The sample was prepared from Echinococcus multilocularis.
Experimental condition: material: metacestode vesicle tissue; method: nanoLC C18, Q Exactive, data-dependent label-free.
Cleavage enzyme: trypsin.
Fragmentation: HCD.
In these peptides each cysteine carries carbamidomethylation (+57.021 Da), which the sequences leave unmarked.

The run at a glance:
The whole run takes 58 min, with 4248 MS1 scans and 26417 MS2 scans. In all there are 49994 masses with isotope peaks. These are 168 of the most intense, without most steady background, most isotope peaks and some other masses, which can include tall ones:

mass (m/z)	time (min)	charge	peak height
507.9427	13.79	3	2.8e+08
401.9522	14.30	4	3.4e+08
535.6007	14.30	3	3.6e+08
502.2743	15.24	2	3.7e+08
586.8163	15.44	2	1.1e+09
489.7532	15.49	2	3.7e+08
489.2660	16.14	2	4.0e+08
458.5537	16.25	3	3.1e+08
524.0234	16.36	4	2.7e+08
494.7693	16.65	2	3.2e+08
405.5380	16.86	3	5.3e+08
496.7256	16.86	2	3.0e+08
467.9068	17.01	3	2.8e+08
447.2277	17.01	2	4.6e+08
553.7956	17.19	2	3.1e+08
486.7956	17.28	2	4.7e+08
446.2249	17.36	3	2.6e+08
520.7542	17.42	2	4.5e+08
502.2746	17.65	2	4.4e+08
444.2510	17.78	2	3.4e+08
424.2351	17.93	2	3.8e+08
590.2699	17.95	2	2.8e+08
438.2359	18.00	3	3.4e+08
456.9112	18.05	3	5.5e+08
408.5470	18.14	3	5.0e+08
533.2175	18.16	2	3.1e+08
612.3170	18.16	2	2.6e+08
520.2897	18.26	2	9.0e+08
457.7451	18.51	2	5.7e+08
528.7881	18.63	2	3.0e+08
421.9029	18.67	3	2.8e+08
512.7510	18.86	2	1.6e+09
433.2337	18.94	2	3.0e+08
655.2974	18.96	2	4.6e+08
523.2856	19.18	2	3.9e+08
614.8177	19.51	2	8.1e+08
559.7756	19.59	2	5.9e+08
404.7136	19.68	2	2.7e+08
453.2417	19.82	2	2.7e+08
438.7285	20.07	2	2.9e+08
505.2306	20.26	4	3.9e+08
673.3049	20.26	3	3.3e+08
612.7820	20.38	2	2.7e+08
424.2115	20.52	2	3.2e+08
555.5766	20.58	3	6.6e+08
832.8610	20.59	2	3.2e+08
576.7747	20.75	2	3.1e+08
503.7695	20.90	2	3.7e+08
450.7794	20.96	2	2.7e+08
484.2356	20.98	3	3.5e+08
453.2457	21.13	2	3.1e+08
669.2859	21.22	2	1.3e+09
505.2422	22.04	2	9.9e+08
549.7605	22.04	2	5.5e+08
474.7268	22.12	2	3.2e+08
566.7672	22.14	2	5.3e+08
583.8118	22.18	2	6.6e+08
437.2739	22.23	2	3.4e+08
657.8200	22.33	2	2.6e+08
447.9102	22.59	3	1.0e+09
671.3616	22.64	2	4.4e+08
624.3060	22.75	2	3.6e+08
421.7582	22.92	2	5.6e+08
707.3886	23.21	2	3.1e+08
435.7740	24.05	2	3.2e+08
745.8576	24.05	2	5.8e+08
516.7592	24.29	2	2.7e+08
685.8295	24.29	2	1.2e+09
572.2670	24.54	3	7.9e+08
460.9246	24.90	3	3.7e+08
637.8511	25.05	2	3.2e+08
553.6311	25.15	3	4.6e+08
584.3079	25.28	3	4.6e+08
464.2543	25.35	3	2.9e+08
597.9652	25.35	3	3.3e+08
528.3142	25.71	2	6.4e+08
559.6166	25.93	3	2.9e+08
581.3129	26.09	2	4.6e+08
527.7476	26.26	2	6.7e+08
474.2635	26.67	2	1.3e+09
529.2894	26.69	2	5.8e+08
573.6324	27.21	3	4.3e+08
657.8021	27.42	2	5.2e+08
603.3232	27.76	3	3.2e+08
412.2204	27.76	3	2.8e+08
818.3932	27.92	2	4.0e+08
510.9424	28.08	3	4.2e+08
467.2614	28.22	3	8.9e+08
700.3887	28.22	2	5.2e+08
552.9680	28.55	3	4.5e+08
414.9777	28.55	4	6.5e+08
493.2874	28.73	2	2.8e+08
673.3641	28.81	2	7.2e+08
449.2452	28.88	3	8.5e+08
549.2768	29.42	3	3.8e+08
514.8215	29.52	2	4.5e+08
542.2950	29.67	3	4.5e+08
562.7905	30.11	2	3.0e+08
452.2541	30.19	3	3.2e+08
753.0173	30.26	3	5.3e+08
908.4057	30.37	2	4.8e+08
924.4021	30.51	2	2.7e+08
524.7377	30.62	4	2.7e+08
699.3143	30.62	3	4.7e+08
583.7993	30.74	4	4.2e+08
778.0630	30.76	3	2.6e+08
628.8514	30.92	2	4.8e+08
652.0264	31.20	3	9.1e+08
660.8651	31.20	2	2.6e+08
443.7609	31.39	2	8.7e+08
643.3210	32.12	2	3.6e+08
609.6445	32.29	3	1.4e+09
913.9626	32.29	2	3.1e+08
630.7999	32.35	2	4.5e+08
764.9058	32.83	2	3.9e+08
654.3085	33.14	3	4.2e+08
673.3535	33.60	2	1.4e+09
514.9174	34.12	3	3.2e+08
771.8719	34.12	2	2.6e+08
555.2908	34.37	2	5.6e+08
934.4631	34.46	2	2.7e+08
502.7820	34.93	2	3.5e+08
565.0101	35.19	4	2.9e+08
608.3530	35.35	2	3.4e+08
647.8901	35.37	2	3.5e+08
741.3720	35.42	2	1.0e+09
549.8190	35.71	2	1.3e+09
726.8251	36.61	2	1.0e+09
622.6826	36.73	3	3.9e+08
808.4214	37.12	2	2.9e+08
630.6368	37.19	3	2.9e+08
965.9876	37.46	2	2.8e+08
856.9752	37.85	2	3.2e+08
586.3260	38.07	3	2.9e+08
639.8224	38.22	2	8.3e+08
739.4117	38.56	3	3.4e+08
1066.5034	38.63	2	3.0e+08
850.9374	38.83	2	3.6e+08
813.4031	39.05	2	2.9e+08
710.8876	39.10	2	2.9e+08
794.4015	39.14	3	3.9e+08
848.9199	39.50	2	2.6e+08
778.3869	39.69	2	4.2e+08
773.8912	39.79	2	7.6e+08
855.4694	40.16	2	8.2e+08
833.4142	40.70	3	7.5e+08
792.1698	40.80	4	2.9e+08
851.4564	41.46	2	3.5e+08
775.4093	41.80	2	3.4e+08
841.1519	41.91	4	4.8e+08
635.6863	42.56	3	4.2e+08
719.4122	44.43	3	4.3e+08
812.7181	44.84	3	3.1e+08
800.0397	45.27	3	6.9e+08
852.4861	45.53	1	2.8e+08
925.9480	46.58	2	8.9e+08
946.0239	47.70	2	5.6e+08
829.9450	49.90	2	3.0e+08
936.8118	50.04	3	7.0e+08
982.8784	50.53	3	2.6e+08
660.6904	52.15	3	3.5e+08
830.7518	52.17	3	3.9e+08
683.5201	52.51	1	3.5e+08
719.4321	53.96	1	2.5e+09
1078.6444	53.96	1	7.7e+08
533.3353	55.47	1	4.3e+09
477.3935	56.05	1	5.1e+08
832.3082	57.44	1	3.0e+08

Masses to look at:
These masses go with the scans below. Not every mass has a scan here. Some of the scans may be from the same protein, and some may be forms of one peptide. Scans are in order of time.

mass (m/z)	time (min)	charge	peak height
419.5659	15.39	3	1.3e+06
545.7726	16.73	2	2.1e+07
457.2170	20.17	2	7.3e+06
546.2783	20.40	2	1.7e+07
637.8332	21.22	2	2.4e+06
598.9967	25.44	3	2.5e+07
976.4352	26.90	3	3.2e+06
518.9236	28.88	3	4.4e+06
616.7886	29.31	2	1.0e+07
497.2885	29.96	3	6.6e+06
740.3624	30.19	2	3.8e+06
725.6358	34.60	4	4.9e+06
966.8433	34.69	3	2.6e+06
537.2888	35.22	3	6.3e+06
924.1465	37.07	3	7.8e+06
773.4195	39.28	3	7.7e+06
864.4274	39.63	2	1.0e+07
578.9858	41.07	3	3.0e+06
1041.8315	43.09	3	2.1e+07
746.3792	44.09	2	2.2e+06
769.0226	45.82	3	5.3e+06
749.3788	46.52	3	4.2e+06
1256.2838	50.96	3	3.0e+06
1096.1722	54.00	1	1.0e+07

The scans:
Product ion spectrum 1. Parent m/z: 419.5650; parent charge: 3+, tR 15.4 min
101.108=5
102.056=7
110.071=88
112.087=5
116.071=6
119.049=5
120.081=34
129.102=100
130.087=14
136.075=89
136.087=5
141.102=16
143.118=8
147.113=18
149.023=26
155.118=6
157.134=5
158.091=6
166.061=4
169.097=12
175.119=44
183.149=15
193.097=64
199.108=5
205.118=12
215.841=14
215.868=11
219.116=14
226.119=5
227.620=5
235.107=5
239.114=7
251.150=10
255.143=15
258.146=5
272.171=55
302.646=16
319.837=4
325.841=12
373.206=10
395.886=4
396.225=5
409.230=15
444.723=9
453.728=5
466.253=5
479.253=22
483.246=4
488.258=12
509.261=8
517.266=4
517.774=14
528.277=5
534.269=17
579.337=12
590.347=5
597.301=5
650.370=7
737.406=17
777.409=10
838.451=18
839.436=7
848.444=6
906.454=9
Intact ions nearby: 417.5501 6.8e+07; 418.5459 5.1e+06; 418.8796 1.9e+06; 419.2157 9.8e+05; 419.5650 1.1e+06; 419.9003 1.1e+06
Ions assigned: y1 +R 175.119, y2 +P 272.171, y3 +H 409.230, y3(2+) 205.118, y5 +GI 579.337, y6 +A 650.370, y7 +S 737.406, y8 +T 838.451, y9(2+) +H 488.258, y9(3+) 325.841, y11(3+) +PL 395.886, b2 +AP 169.097, y1-NH3 158.091, y2-NH3 255.143, y9-H2O(2+) 479.253, a2 141.102, H immonium 110.071, R-NH3 immonium 112.087
First choice: APLHTSAGIHPR - confident

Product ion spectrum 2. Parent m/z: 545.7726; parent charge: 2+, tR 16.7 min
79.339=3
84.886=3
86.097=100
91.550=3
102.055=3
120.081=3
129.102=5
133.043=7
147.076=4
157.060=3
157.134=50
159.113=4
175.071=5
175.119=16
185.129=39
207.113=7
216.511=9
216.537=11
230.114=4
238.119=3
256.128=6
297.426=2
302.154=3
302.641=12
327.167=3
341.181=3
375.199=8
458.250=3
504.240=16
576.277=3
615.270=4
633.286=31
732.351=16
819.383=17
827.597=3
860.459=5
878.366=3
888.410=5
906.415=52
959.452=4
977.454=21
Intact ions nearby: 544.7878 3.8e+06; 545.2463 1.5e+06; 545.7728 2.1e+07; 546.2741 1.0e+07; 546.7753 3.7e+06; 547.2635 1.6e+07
Ions assigned: y1 +R 175.119, y3 +AE 375.199, y4 +E 504.240, y5 +E 633.286, y6 +V 732.351, y7 +S 819.383, y8 +S 906.415, y9 +A 977.454, b2 +IA 185.129, y5-H2O 615.270, y8-H2O 888.410, y9-H2O 959.452, b4-H2O 341.181, a2 157.134, SS-CO internal 147.076, SS-H2O internal 157.060, SS internal 175.071, L/I immonium 86.097, E immonium 102.055
First choice: IASSVEEAER - confident

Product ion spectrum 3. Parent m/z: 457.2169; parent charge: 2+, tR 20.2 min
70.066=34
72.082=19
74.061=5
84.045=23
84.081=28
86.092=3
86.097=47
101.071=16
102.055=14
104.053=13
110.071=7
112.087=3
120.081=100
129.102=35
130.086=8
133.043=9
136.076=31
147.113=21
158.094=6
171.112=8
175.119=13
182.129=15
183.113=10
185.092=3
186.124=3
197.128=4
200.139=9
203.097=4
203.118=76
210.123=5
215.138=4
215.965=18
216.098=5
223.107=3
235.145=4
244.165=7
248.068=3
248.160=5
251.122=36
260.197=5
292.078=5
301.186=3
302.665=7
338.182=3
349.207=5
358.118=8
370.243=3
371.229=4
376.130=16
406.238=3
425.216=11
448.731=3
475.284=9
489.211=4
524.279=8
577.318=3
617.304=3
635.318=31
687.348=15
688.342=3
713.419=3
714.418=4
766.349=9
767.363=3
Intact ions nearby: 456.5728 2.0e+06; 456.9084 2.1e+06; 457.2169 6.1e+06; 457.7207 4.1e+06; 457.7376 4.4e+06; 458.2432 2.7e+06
Ions assigned: y1 +K 147.113, y2 +L 260.197, y4 +SQ 475.284, y5 +C 635.318, y1-H2O 129.102, y1-NH3 130.086, y3-H2O 370.243, y3-NH3 371.229, y5-H2O 617.304, a2 251.122, CSQ-H2O internal 358.118, CSQ internal 376.130, CSQL internal 489.211, Q-NH3 immonium 84.045, K-NH3 immonium 84.081, L/I immonium 86.097, Q immonium 101.071, M immonium 104.053, F immonium 120.081, C(cam) immonium 133.043
First choice: FMCSQLK - confident

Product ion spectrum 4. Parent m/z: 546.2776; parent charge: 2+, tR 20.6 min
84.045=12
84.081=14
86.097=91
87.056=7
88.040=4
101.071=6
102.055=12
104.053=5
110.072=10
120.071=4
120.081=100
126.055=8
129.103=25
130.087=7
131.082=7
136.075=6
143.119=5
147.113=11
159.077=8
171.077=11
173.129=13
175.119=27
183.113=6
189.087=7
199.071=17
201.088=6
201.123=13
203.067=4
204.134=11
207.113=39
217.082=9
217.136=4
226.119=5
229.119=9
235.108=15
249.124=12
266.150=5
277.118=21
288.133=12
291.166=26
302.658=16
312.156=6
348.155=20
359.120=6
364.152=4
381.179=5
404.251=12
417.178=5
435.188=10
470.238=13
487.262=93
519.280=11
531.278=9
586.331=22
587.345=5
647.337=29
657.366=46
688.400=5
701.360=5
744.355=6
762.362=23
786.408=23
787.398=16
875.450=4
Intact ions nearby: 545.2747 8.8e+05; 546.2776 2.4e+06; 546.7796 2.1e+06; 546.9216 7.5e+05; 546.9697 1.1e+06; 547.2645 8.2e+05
Ions assigned: y1 +R 175.119, y4 +PSQ 487.262, y5 +V 586.331, y6 +A 657.366, y7 +E 786.408, b2 +AS 159.077, b4 +FE 435.188, y4-NH3 470.238, b3-H2O 288.133, b4-H2O 417.178, a2 131.082, FEA internal 348.155, SFE internal 364.152, E-H2O immonium 84.045, Q immonium 101.071, E immonium 102.055, F immonium 120.081
First choice: ASFEAVPSQR - confident

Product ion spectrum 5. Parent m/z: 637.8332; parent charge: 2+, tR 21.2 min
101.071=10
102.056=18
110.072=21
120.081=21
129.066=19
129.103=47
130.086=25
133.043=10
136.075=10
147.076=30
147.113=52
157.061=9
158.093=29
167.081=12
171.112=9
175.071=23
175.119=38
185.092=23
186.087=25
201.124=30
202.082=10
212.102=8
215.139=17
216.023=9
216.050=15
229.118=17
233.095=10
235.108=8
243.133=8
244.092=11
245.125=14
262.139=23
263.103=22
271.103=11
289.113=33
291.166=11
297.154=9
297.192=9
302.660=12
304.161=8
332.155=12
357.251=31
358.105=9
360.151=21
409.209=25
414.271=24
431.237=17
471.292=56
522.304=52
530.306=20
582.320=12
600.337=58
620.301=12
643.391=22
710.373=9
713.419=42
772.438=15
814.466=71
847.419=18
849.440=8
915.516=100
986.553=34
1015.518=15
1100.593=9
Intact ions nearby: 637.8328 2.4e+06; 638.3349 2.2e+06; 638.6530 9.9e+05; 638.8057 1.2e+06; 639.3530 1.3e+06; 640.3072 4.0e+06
Ions assigned: y1 +K 147.113, y3 +PL 357.251, y4 +G 414.271, y5 +G 471.292, y6 +E 600.337, y7 +I 713.419, y8 +T 814.466, y9 +T 915.516, y10 +A 986.553, y11 +N 1100.593, b2 +SS 175.071, b3 +N 289.113, b4 +A 360.151, y1-H2O 129.103, y1-NH3 130.086, y6-H2O 582.320, b2-H2O 157.061, b3-H2O 271.103, a2 147.076, a4 332.155, NA-CO internal 158.093, NA internal 186.087, SN internal 202.082, GGP internal 212.102, TI internal 215.139, IE internal 243.133, EGG internal 244.092, E immonium 102.056
First choice: SSNATTIEGGPLK - confident

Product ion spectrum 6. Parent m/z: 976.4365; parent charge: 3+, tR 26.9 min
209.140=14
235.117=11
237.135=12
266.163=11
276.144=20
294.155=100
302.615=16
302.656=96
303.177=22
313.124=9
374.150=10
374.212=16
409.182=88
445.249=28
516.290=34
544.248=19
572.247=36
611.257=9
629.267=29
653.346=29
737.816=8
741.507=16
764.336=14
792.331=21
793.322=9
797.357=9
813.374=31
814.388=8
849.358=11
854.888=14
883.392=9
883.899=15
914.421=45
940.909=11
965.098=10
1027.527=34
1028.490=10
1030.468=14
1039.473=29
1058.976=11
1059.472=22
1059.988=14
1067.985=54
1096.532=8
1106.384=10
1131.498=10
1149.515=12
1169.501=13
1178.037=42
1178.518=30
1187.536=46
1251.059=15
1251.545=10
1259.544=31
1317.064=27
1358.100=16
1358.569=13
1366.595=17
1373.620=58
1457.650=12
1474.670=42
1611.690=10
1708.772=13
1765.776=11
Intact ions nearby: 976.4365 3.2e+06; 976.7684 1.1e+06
Ions assigned: y3 +GAR 303.177, y4 +A 374.212, y5 +A 445.249, y6 +A 516.290, y7 +H 653.346, y8 +C 813.374, y9 +T 914.421, y10 +L 1027.527, y11 +C 1187.536, y12 +W 1373.620, y13 +T 1474.670, y15 +PH 1708.772, y15(2+) 854.888, y16 +G 1765.776, y16(2+) 883.392, y19(2+) +PTN 1039.473, y20(2+) +G 1067.985, y21(2+) +Y 1149.515, y22(2+) +G 1178.037, y23(2+) +Y 1259.544, y24(2+) +D 1317.064, y25(2+) +V 1366.595, b3 +GHV 294.155, b4 +D 409.182, b5 +Y 572.247, b6 +G 629.267, b7 +Y 792.331, b8 +G 849.358, y13-NH3 1457.650, y14-H2O(2+) 797.357, y19-H2O(2+) 1030.468, y20-H2O(2+) 1058.976, y20-NH3(2+) 1059.472, y22-NH3(2+) 1169.501, y23-NH3(2+) 1251.059, y25-NH3(2+) 1358.100, b3-H2O 276.144, b6-H2O 611.257, a3 266.163, a5 544.248, a7 764.336, HV-CO internal 209.140, PH internal 235.117, HV internal 237.135, y16(2+) 13C 883.899
First choice: GHVDYGYGPTNGPHTWCLTCHAAAGAR as its M+1 isotope - confident

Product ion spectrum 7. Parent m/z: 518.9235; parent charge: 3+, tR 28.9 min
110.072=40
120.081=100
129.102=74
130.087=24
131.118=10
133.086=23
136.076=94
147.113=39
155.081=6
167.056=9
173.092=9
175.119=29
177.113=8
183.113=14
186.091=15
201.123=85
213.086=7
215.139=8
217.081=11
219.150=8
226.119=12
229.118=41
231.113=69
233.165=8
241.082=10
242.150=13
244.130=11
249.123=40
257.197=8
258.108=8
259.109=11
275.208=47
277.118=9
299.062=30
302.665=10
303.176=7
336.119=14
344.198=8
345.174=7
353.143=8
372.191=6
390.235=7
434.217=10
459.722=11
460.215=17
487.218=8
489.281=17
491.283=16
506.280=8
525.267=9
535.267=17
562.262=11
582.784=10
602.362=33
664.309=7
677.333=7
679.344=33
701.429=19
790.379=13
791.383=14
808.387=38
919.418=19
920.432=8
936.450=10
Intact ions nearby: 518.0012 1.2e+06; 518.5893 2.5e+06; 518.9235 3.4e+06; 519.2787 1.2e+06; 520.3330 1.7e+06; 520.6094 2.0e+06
Ions assigned: y1 +K 147.113, y2 +K 275.208, y3 +D 390.235, y4 +T 491.283, y6 +GM 679.344, y7 +E 808.387, y8 +Q 936.450, y9(2+) +L 525.267, y10(2+) +D 582.784, b2 +EF 277.118, y1-H2O 129.102, y1-NH3 130.087, y2-H2O 257.197, y7-H2O 790.379, y8-NH3 919.418, y8-H2O(2+) 459.722, y8-NH3(2+) 460.215, b2-H2O 259.109, b3-H2O 372.191, b4-H2O 487.218, a2 249.123, TDK internal 345.174, F immonium 120.081, y7-H2O 13C 791.383
First choice: EFIDLQEGMTDKK as its M+1 isotope - confident

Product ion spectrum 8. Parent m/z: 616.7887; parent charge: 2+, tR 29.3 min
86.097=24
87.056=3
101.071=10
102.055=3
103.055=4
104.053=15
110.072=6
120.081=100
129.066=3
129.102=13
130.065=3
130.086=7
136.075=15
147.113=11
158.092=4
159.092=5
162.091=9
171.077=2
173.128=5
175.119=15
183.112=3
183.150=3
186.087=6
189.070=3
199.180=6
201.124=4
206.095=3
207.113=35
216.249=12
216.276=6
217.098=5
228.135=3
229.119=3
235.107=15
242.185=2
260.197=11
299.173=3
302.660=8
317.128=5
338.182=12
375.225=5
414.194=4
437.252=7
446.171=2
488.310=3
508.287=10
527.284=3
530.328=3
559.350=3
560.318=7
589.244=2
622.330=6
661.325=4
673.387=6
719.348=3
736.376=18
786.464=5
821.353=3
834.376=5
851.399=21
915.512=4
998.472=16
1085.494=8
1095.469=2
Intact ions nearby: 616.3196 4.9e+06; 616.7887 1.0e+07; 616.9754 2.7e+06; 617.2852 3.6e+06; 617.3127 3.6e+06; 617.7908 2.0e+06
Ions assigned: y1 +R 175.119, y2 +Y 338.182, y3 +V 437.252, y4 +A 508.287, y5 +N 622.330, y6 +N 736.376, y7 +D 851.399, y8 +F 998.472, y9 +S 1085.494, b2 +FS 235.107, y1-NH3 158.092, y6-NH3 719.348, y7-NH3 834.376, b2-H2O 217.098, a2 207.113, NA internal 186.087, N immonium 87.056, F immonium 120.081, Y immonium 136.075
First choice: FSFDNNAVYR - confident

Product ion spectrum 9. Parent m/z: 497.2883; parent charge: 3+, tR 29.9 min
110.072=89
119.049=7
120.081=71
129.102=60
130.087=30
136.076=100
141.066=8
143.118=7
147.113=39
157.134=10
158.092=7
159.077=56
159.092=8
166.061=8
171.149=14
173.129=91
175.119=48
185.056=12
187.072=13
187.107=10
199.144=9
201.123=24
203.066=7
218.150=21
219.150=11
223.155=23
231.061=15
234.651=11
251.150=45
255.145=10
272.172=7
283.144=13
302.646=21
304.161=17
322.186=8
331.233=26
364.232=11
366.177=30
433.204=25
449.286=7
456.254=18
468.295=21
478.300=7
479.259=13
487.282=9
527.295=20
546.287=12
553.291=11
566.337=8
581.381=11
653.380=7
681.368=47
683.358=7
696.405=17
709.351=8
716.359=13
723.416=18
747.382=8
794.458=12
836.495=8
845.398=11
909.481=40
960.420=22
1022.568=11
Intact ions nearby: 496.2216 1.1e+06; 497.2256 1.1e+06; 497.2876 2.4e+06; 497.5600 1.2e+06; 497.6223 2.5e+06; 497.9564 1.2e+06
Ions assigned: y1 +K 147.113, y2 +A 218.150, y3 +I 331.233, y4 +H 468.295, y4(2+) 234.651, y5 +I 581.381, y6 +D 696.405, b2 +DA 187.072, b4 +LR 456.254, b5 +A 527.295, b7 +PG 681.368, b8 +L 794.458, b9 +D 909.481, b10 +I 1022.568, y1-H2O 129.102, y1-NH3 130.087, y2-NH3 201.123, b5-H2O(2+) 255.145, b6-NH3(2+) 304.161, a2 159.077, HIA internal 322.186, IHI internal 364.232, DIH internal 366.177, LDIH internal 479.259, H immonium 110.072
First choice: DALRAPGLDIHIAK - confident

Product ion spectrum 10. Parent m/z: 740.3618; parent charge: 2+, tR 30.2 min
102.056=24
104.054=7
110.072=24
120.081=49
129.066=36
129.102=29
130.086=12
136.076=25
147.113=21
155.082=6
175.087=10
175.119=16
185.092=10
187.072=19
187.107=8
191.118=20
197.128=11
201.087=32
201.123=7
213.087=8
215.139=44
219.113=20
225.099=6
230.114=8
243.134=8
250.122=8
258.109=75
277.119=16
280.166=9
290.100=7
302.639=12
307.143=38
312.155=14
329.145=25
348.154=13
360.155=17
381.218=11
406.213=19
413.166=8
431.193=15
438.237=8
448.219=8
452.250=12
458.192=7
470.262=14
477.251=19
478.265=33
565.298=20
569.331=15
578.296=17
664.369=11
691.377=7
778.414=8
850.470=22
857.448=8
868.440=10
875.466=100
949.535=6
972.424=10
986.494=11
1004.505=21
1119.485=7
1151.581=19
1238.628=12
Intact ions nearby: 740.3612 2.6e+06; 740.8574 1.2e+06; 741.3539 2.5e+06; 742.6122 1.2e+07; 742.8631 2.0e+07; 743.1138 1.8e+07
Ions assigned: y1 +K 147.113, y2 +C 307.143, y3 +V 406.213, y4 +A 477.251, y5 +T 578.296, y6 +L 691.377, y7 +S 778.414, y8 +P 875.466, y8(2+) 438.237, y9 +E 1004.505, y10 +F 1151.581, b2 +AG 129.066, b3 +E 258.109, b4 +A 329.145, y1-H2O 129.102, y1-NH3 130.086, y8-H2O 857.448, y9-H2O 986.494, a3 230.114, PS internal 185.092, GE internal 187.072, AF-CO internal 191.118, LT-H2O internal 197.128, EA internal 201.087, SL internal 201.123, LT internal 215.139, AF internal 219.113, FE internal 277.119, EAF internal 348.154, PSLTA internal 470.262, PSLTAV internal 569.331, E immonium 102.056, F immonium 120.081
First choice: AGEAFEPSLTAVCK - confident

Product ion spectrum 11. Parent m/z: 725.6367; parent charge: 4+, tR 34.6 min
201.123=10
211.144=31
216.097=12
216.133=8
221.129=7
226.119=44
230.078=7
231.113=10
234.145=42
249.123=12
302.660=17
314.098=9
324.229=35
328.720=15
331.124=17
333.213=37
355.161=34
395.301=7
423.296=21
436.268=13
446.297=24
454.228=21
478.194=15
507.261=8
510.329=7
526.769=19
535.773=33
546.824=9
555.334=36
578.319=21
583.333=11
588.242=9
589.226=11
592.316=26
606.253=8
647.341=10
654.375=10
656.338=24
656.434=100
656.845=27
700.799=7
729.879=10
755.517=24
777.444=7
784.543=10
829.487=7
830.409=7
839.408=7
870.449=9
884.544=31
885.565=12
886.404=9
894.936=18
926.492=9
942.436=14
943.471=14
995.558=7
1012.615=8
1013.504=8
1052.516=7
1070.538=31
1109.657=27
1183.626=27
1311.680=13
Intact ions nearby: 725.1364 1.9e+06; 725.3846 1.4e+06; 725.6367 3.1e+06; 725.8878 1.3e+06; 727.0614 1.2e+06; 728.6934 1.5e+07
Ions assigned: y2 +SK 234.145, y3 +V 333.213, y4 +I 446.297, y6 +PI 656.434, y6(2+) 328.720, y8 +EV 884.544, y9 +Q 1012.615, y10 +P 1109.657, y10(2+) 555.334, b4 436.268, b5 +F 583.333, b6 +A 654.375, b10 926.492, b11 +S 1013.504, b11(2+) 507.261, b12 +G 1070.538, b12(2+) 535.773, b13 +I 1183.626, b13(2+) 592.316, b14 +Q 1311.680, b14(2+) 656.338, b15(2+) +F 729.879, b18(2+) +TND 894.936, b19(2+) +P 943.471, y2-H2O 216.133, y10-NH3(2+) 546.824, b12-H2O 1052.516, b12-H2O(2+) 526.769, b14-H2O(2+) 647.341, PI internal 211.144, TN internal 216.097, FT-CO internal 221.129, PQ internal 226.119, ND internal 230.078, FT-H2O internal 231.113, FT internal 249.123, PII internal 324.229, TND internal 331.124, PQE internal 355.161, VPII internal 423.296, PQEV internal 454.228, FTND internal 478.194, PIIVS internal 510.329, b14(2+) 13C 656.845
First choice: KLGHFATGGGSGIQFTNDPQEVPIIVSK as its M+2 isotope - confident

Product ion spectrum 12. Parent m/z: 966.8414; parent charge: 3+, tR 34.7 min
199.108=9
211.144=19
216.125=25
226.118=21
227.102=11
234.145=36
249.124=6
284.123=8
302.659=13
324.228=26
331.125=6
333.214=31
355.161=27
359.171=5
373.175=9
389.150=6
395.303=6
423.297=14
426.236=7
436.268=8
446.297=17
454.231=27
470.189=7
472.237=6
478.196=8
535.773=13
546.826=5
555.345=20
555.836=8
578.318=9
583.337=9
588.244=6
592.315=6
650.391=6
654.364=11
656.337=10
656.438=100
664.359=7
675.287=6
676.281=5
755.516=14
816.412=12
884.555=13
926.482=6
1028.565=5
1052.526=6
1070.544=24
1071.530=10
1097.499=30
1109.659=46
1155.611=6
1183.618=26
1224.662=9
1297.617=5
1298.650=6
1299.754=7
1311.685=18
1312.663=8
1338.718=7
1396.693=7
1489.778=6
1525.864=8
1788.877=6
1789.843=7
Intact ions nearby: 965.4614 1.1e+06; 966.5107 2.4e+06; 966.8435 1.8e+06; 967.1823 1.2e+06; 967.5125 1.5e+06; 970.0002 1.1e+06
Ions assigned: y2 +SK 234.145, y3 +V 333.214, y4 +I 446.297, y6 +PI 656.438, y7 +V 755.516, y8 +E 884.555, y10 +PQ 1109.659, y11 +D 1224.662, y12 +N 1338.718, b4 436.268, b5 +F 583.337, b6 +A 654.364, b10 926.482, b12 +SG 1070.544, b12(2+) 535.773, b13 +I 1183.618, b13(2+) 592.315, b14 +Q 1311.685, b14(2+) 656.337, b18 1788.877, y10-NH3(2+) 546.826, b9-H2O(2+) 426.236, b12-H2O 1052.526, a5 555.345, PI internal 211.144, PQ internal 226.118, FT internal 249.124, PII internal 324.228, TND internal 331.125, PQE internal 355.161, VPII internal 423.297, PQEV internal 454.231, DPQE internal 470.189, FTND internal 478.196
First choice: KLGHFATGGGSGIQFTNDPQEVPIIVSK as its M+1 isotope - probable; alternatively KLGHFATGGGSGIQFTN[Deamidated]DPQEVPIIVSK - unlikely
A deamidated peptide is hard to tell from a heavier isotope of the unmodified one.

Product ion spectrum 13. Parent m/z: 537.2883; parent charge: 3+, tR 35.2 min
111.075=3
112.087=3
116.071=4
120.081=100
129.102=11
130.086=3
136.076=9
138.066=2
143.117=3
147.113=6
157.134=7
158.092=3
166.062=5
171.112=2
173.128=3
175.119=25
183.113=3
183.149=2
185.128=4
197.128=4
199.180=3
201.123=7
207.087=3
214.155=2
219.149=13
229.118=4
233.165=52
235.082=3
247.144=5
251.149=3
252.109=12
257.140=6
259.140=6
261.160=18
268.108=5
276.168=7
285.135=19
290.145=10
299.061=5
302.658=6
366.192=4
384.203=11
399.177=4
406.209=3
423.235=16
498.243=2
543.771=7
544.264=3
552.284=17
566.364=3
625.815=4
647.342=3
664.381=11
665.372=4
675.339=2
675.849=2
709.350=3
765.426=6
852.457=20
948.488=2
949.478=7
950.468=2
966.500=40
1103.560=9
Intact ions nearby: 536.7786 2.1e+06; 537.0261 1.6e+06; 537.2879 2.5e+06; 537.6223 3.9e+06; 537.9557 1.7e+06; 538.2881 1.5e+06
Ions assigned: y1 +R 175.119, y2 +T 276.168, y3 +F 423.235, y5 +QL 664.381, y6 +T 765.426, y7 +S 852.457, y8 +N 966.500, y9 +H 1103.560, y9(2+) 552.284, y10(2+) +F 625.815, b2 +LF 261.160, y1-NH3 158.092, y2-NH3 259.140, y3-NH3 406.209, y8-H2O 948.488, y8-NH3 949.478, y9-NH3(2+) 543.771, a2 233.165, FV-CO internal 219.149, FV internal 247.144, HN internal 252.109, FH-CO internal 257.140, FH internal 285.135, VFH internal 384.203, FHN internal 399.177, VFHN internal 498.243, R-NH3 immonium 112.087, F immonium 120.081
First choice: LFVFHNSTQLFTR - confident

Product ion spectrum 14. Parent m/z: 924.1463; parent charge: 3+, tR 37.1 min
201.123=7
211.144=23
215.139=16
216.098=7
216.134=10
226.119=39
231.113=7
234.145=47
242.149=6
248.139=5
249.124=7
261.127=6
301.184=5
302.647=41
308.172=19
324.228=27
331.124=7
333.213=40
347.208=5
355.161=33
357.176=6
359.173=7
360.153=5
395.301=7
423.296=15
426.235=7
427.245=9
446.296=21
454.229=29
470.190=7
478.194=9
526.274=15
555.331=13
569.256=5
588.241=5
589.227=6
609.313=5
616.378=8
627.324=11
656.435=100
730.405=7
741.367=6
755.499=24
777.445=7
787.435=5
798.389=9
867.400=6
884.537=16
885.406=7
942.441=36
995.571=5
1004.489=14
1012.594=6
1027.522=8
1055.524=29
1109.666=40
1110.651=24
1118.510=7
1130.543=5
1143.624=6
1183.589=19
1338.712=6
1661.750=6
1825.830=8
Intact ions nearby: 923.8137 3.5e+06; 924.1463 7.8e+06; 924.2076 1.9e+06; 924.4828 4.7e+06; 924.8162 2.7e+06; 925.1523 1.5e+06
Ions assigned: y2 +SK 234.145, y3 +V 333.213, y4 +I 446.296, y6 +PI 656.435, y7 +V 755.499, y8 +E 884.537, y9 +Q 1012.594, y10 +P 1109.666, y10(2+) 555.331, y12 +ND 1338.712, b3 +LGH 308.172, b5 +FA 526.274, b6 +T 627.324, b8 +GG 741.367, b9 +G 798.389, b11 +SG 942.441, b12 +I 1055.524, b13 +Q 1183.589, y2-H2O 216.134, y4-NH3(2+) 215.139, y9-NH3 995.571, b6-H2O 609.313, b10-H2O 867.400, PI internal 211.144, TN internal 216.098, PQ internal 226.119, FT-H2O internal 231.113, IQ internal 242.149, FT internal 249.124, PII internal 324.228, TND internal 331.124, PQE internal 355.161, QEV internal 357.176, VPII internal 423.296, PQEV internal 454.229, DPQE internal 470.190, FTND internal 478.194
First choice: LGHFATGGGSGIQFTNDPQEVPIIVSK as its M+1 isotope - confident

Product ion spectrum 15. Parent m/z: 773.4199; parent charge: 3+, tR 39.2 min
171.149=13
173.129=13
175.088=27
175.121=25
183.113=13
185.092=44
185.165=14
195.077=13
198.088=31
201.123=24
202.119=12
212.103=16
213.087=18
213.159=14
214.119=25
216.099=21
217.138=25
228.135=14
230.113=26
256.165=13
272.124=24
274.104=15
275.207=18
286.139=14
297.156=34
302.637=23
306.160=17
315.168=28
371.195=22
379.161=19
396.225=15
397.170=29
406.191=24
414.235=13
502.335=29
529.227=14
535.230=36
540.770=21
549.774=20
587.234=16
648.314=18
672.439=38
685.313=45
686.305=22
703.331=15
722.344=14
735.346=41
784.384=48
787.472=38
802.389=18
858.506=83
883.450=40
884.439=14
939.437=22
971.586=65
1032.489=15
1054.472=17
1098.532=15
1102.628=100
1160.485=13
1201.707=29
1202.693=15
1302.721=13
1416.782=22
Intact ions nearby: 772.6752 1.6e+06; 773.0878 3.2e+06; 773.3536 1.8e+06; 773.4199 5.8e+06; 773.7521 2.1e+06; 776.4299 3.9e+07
Ions assigned: y2 +KK 275.207, y4 +NL 502.335, y6 +AV 672.439, y7 +D 787.472, y8 +A 858.506, y9 +I 971.586, y10 +M 1102.628, y11 +V 1201.707, y13 +NT 1416.782, b2 +QT 230.113, b7 703.331, b8 +V 802.389, b2-H2O 212.103, b2-NH3 213.087, b5-H2O 529.227, b6-NH3 587.234, b7-H2O 685.313, b7-NH3 686.305, b8-H2O 784.384, b9-H2O 883.450, b9-NH3 884.439, b11-H2O 1098.532, a2 202.119, TV-CO internal 173.129, TV-H2O internal 183.113, NT-H2O internal 198.088, TV internal 201.123, VN internal 214.119, NT internal 216.099, NL internal 228.135, GVV internal 256.165, DGV internal 272.124, TDG internal 274.104, DAV internal 286.139, VNT-H2O internal 297.156, VNT internal 315.168, DGVV internal 371.195, VVNT internal 414.235
First choice: QTTTDGVVVNTVMIADAVNLKK as its M+1 isotope - confident

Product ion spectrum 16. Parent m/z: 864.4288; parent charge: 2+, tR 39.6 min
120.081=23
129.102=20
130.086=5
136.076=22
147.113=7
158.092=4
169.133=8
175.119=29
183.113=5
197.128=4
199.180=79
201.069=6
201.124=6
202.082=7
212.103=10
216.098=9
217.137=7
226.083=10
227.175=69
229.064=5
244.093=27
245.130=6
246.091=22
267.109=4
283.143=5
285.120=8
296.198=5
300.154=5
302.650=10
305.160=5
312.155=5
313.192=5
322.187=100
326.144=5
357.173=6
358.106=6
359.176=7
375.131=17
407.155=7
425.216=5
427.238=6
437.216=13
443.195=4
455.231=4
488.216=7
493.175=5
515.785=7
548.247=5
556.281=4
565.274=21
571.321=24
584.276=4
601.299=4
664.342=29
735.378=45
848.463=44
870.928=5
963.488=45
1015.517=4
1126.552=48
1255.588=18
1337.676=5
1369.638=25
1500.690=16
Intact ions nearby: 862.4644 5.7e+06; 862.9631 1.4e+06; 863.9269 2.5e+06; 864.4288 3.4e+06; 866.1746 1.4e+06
Ions assigned: y1 +R 175.119, y2 +F 322.187, y3 +D 437.216, y4 +Q 565.274, y5 +V 664.342, y6 +A 735.378, y7 +L 848.463, y8 +D 963.488, y9 +Y 1126.552, y10 +E 1255.588, y11 +N 1369.638, y12 +M 1500.690, b2 +IL 227.175, b5 +MNE 601.299, y1-NH3 158.092, y2-NH3 305.160, y4-NH3 548.247, b4-NH3 455.231, b5-NH3 584.276, a2 199.180, NE-CO internal 216.098, LM-CO internal 217.137, NE-H2O internal 226.083, NE internal 244.093, LM internal 245.130, MN internal 246.091, DLA internal 300.154, LMN internal 359.176, MNE internal 375.131, NEY internal 407.155, LMNE internal 488.216, F immonium 120.081, Y immonium 136.076
First choice: ILMNEYDLAVQDFR as its M+1 isotope - confident

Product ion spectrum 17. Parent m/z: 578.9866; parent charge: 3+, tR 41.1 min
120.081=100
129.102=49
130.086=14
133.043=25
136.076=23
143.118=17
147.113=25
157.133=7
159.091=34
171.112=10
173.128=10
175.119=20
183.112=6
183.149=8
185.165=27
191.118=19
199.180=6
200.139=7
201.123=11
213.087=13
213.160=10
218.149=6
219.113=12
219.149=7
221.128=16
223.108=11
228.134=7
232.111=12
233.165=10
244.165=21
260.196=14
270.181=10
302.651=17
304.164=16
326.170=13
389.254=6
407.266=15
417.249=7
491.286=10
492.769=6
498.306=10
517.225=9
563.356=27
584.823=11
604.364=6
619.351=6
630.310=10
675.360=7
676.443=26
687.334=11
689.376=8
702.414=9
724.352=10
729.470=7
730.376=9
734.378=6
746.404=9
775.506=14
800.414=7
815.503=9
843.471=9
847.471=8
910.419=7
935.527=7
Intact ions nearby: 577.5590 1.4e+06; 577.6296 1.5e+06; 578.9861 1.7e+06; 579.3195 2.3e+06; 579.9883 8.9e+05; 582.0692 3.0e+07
Ions assigned: y1 +K 147.113, y2 +L 260.196, y3 +F 407.266, y5 +GV 563.356, y6 +I 676.443, y7 +V 775.506, y8 +C 935.527, b2 +AV 171.112, b6 630.310, b7 +G 687.334, b8 +L 800.414, y1-H2O 129.102, y1-NH3 130.086, y3-H2O 389.254, a2 143.118, VIG internal 270.181, GVF internal 304.164, IGVF internal 417.249, F immonium 120.081, C(cam) immonium 133.043
First choice: AVKDSEGLCVIGVFLK - confident

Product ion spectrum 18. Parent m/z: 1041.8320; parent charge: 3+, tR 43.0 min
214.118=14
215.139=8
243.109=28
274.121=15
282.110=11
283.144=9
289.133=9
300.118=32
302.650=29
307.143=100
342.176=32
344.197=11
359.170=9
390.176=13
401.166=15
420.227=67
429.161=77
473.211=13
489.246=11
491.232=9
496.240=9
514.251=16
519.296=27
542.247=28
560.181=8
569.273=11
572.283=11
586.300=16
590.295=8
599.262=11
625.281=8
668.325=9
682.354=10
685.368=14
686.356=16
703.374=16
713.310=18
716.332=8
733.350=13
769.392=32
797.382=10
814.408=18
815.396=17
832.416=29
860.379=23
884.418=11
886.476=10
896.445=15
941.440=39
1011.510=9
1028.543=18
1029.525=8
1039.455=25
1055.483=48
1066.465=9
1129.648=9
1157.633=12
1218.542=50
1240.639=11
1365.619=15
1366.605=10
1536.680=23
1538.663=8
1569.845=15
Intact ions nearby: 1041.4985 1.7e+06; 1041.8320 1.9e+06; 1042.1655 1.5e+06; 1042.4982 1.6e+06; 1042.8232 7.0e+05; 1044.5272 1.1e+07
Ions assigned: no ion series assigned
First choice: unassigned

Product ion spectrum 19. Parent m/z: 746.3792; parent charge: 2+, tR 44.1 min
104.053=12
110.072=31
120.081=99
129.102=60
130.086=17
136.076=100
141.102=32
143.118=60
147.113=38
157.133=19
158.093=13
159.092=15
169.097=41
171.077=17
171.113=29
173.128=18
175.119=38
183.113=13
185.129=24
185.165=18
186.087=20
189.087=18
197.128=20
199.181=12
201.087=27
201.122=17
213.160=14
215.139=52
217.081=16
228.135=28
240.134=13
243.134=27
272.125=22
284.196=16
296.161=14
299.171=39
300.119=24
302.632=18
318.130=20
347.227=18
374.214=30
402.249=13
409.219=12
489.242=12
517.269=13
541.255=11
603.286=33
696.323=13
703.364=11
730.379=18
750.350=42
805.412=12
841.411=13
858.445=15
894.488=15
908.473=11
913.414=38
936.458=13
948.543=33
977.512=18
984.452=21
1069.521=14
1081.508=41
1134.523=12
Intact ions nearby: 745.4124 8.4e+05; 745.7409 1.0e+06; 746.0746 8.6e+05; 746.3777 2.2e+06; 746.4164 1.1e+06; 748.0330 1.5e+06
Ions assigned: no ion series assigned
First choice: no peptide assigned

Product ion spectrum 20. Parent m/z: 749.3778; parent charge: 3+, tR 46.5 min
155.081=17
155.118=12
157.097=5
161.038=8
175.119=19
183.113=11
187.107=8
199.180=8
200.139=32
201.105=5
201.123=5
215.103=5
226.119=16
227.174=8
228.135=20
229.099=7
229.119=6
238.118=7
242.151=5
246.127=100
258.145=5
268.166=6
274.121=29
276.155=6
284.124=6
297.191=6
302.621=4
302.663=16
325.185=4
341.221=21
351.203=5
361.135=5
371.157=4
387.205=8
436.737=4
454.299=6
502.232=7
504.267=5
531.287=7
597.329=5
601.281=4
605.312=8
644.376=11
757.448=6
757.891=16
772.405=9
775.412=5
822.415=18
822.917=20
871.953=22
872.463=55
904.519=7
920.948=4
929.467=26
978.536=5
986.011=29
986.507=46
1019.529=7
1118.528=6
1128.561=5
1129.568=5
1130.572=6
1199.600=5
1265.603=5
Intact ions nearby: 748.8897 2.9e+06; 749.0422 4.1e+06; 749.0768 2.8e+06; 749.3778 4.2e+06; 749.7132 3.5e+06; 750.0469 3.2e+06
Ions assigned: no ion series assigned
First choice: no reliable match

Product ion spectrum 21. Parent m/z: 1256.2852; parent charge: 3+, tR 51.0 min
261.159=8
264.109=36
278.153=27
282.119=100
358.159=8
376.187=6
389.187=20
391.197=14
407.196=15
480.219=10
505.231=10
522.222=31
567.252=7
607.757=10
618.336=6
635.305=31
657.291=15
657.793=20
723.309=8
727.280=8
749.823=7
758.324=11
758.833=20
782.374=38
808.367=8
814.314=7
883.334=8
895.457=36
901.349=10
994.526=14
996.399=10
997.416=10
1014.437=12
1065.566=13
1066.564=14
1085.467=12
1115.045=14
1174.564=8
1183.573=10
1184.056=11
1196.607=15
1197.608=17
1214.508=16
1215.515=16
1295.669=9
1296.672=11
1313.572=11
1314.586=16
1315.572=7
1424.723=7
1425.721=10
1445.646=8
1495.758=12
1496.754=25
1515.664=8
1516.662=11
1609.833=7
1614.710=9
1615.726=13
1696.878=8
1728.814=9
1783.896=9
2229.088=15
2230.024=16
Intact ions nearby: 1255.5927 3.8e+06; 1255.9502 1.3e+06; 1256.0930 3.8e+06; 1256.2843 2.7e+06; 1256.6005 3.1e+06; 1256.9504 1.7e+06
Ions assigned: no ion series assigned
First choice: unidentified

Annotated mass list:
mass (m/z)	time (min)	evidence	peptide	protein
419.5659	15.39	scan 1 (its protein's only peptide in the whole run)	APLHTSAGIHPR	Splicing factor arginine:serine rich (A0A087VYE8) (rests on one peptide)
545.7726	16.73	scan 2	IASSVEEAER	Succinyl-CoA synthetase beta chain (A0A068Y734)
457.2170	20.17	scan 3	FMCSQLK	Succinyl-CoA synthetase beta chain (A0A068Y734)
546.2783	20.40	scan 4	ASFEAVPSQR	Uridine kinase (A0A087W0C4)
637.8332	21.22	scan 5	SSNATTIEGGPLK	Carbonic anhydrase (A0A068Y7B2)
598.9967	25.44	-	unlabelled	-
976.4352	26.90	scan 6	GHVDYGYGPTNGPHTWCLTCHAAAGAR as its M+1 isotope	Carbonic anhydrase (A0A068Y7B2)
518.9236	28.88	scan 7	EFIDLQEGMTDKK as its M+1 isotope	Succinyl-CoA synthetase beta chain (A0A068Y734)
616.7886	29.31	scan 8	FSFDNNAVYR	Succinyl-CoA synthetase beta chain (A0A068Y734)
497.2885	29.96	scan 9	DALRAPGLDIHIAK	Succinyl-CoA synthetase beta chain (A0A068Y734)
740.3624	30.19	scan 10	AGEAFEPSLTAVCK	Uridine kinase (A0A087W0C4)
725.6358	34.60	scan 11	KLGHFATGGGSGIQFTNDPQEVPIIVSK as its M+2 isotope	Succinyl-CoA synthetase beta chain (A0A068Y734)
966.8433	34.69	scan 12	KLGHFATGGGSGIQFTNDPQEVPIIVSK as its M+1 isotope	Succinyl-CoA synthetase beta chain (A0A068Y734)
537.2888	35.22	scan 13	LFVFHNSTQLFTR	Carbonic anhydrase (A0A068Y7B2)
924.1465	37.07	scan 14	LGHFATGGGSGIQFTNDPQEVPIIVSK as its M+1 isotope	Succinyl-CoA synthetase beta chain (A0A068Y734)
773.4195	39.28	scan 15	QTTTDGVVVNTVMIADAVNLKK as its M+1 isotope	Succinyl-CoA synthetase beta chain (A0A068Y734)
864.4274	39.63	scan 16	ILMNEYDLAVQDFR as its M+1 isotope	Succinyl-CoA synthetase beta chain (A0A068Y734)
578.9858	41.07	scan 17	AVKDSEGLCVIGVFLK	Carbonic anhydrase (A0A068Y7B2)
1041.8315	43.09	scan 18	unlabelled	-
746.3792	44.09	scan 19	unlabelled	-
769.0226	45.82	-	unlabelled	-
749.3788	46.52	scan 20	unlabelled	-
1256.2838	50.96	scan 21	unlabelled	-
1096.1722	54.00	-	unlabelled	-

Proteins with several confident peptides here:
- Scans 2, 3, 7, 8, 9, 11, 12, 14, 15 and 16: 9 peptides of Succinyl-CoA synthetase beta chain (EmuJ_000818100, A0A068Y734). These scans cover residues 33-56, 78-105, 115-136, 177-189, 208-214, 248-257 and 403-416 of its 430 residues.
- Scans 4 and 10: 2 peptides of Uridine kinase (EmuJ_000188900, A0A087W0C4). These scans cover residues 21-30 and 436-449 of its 570 residues.
- Scans 5, 6, 13 and 17: 4 peptides of Carbonic anhydrase (EmuJ_000535400, A0A068Y7B2). These scans cover residues 6-32, 54-66, 77-89 and 137-152 of its 310 residues.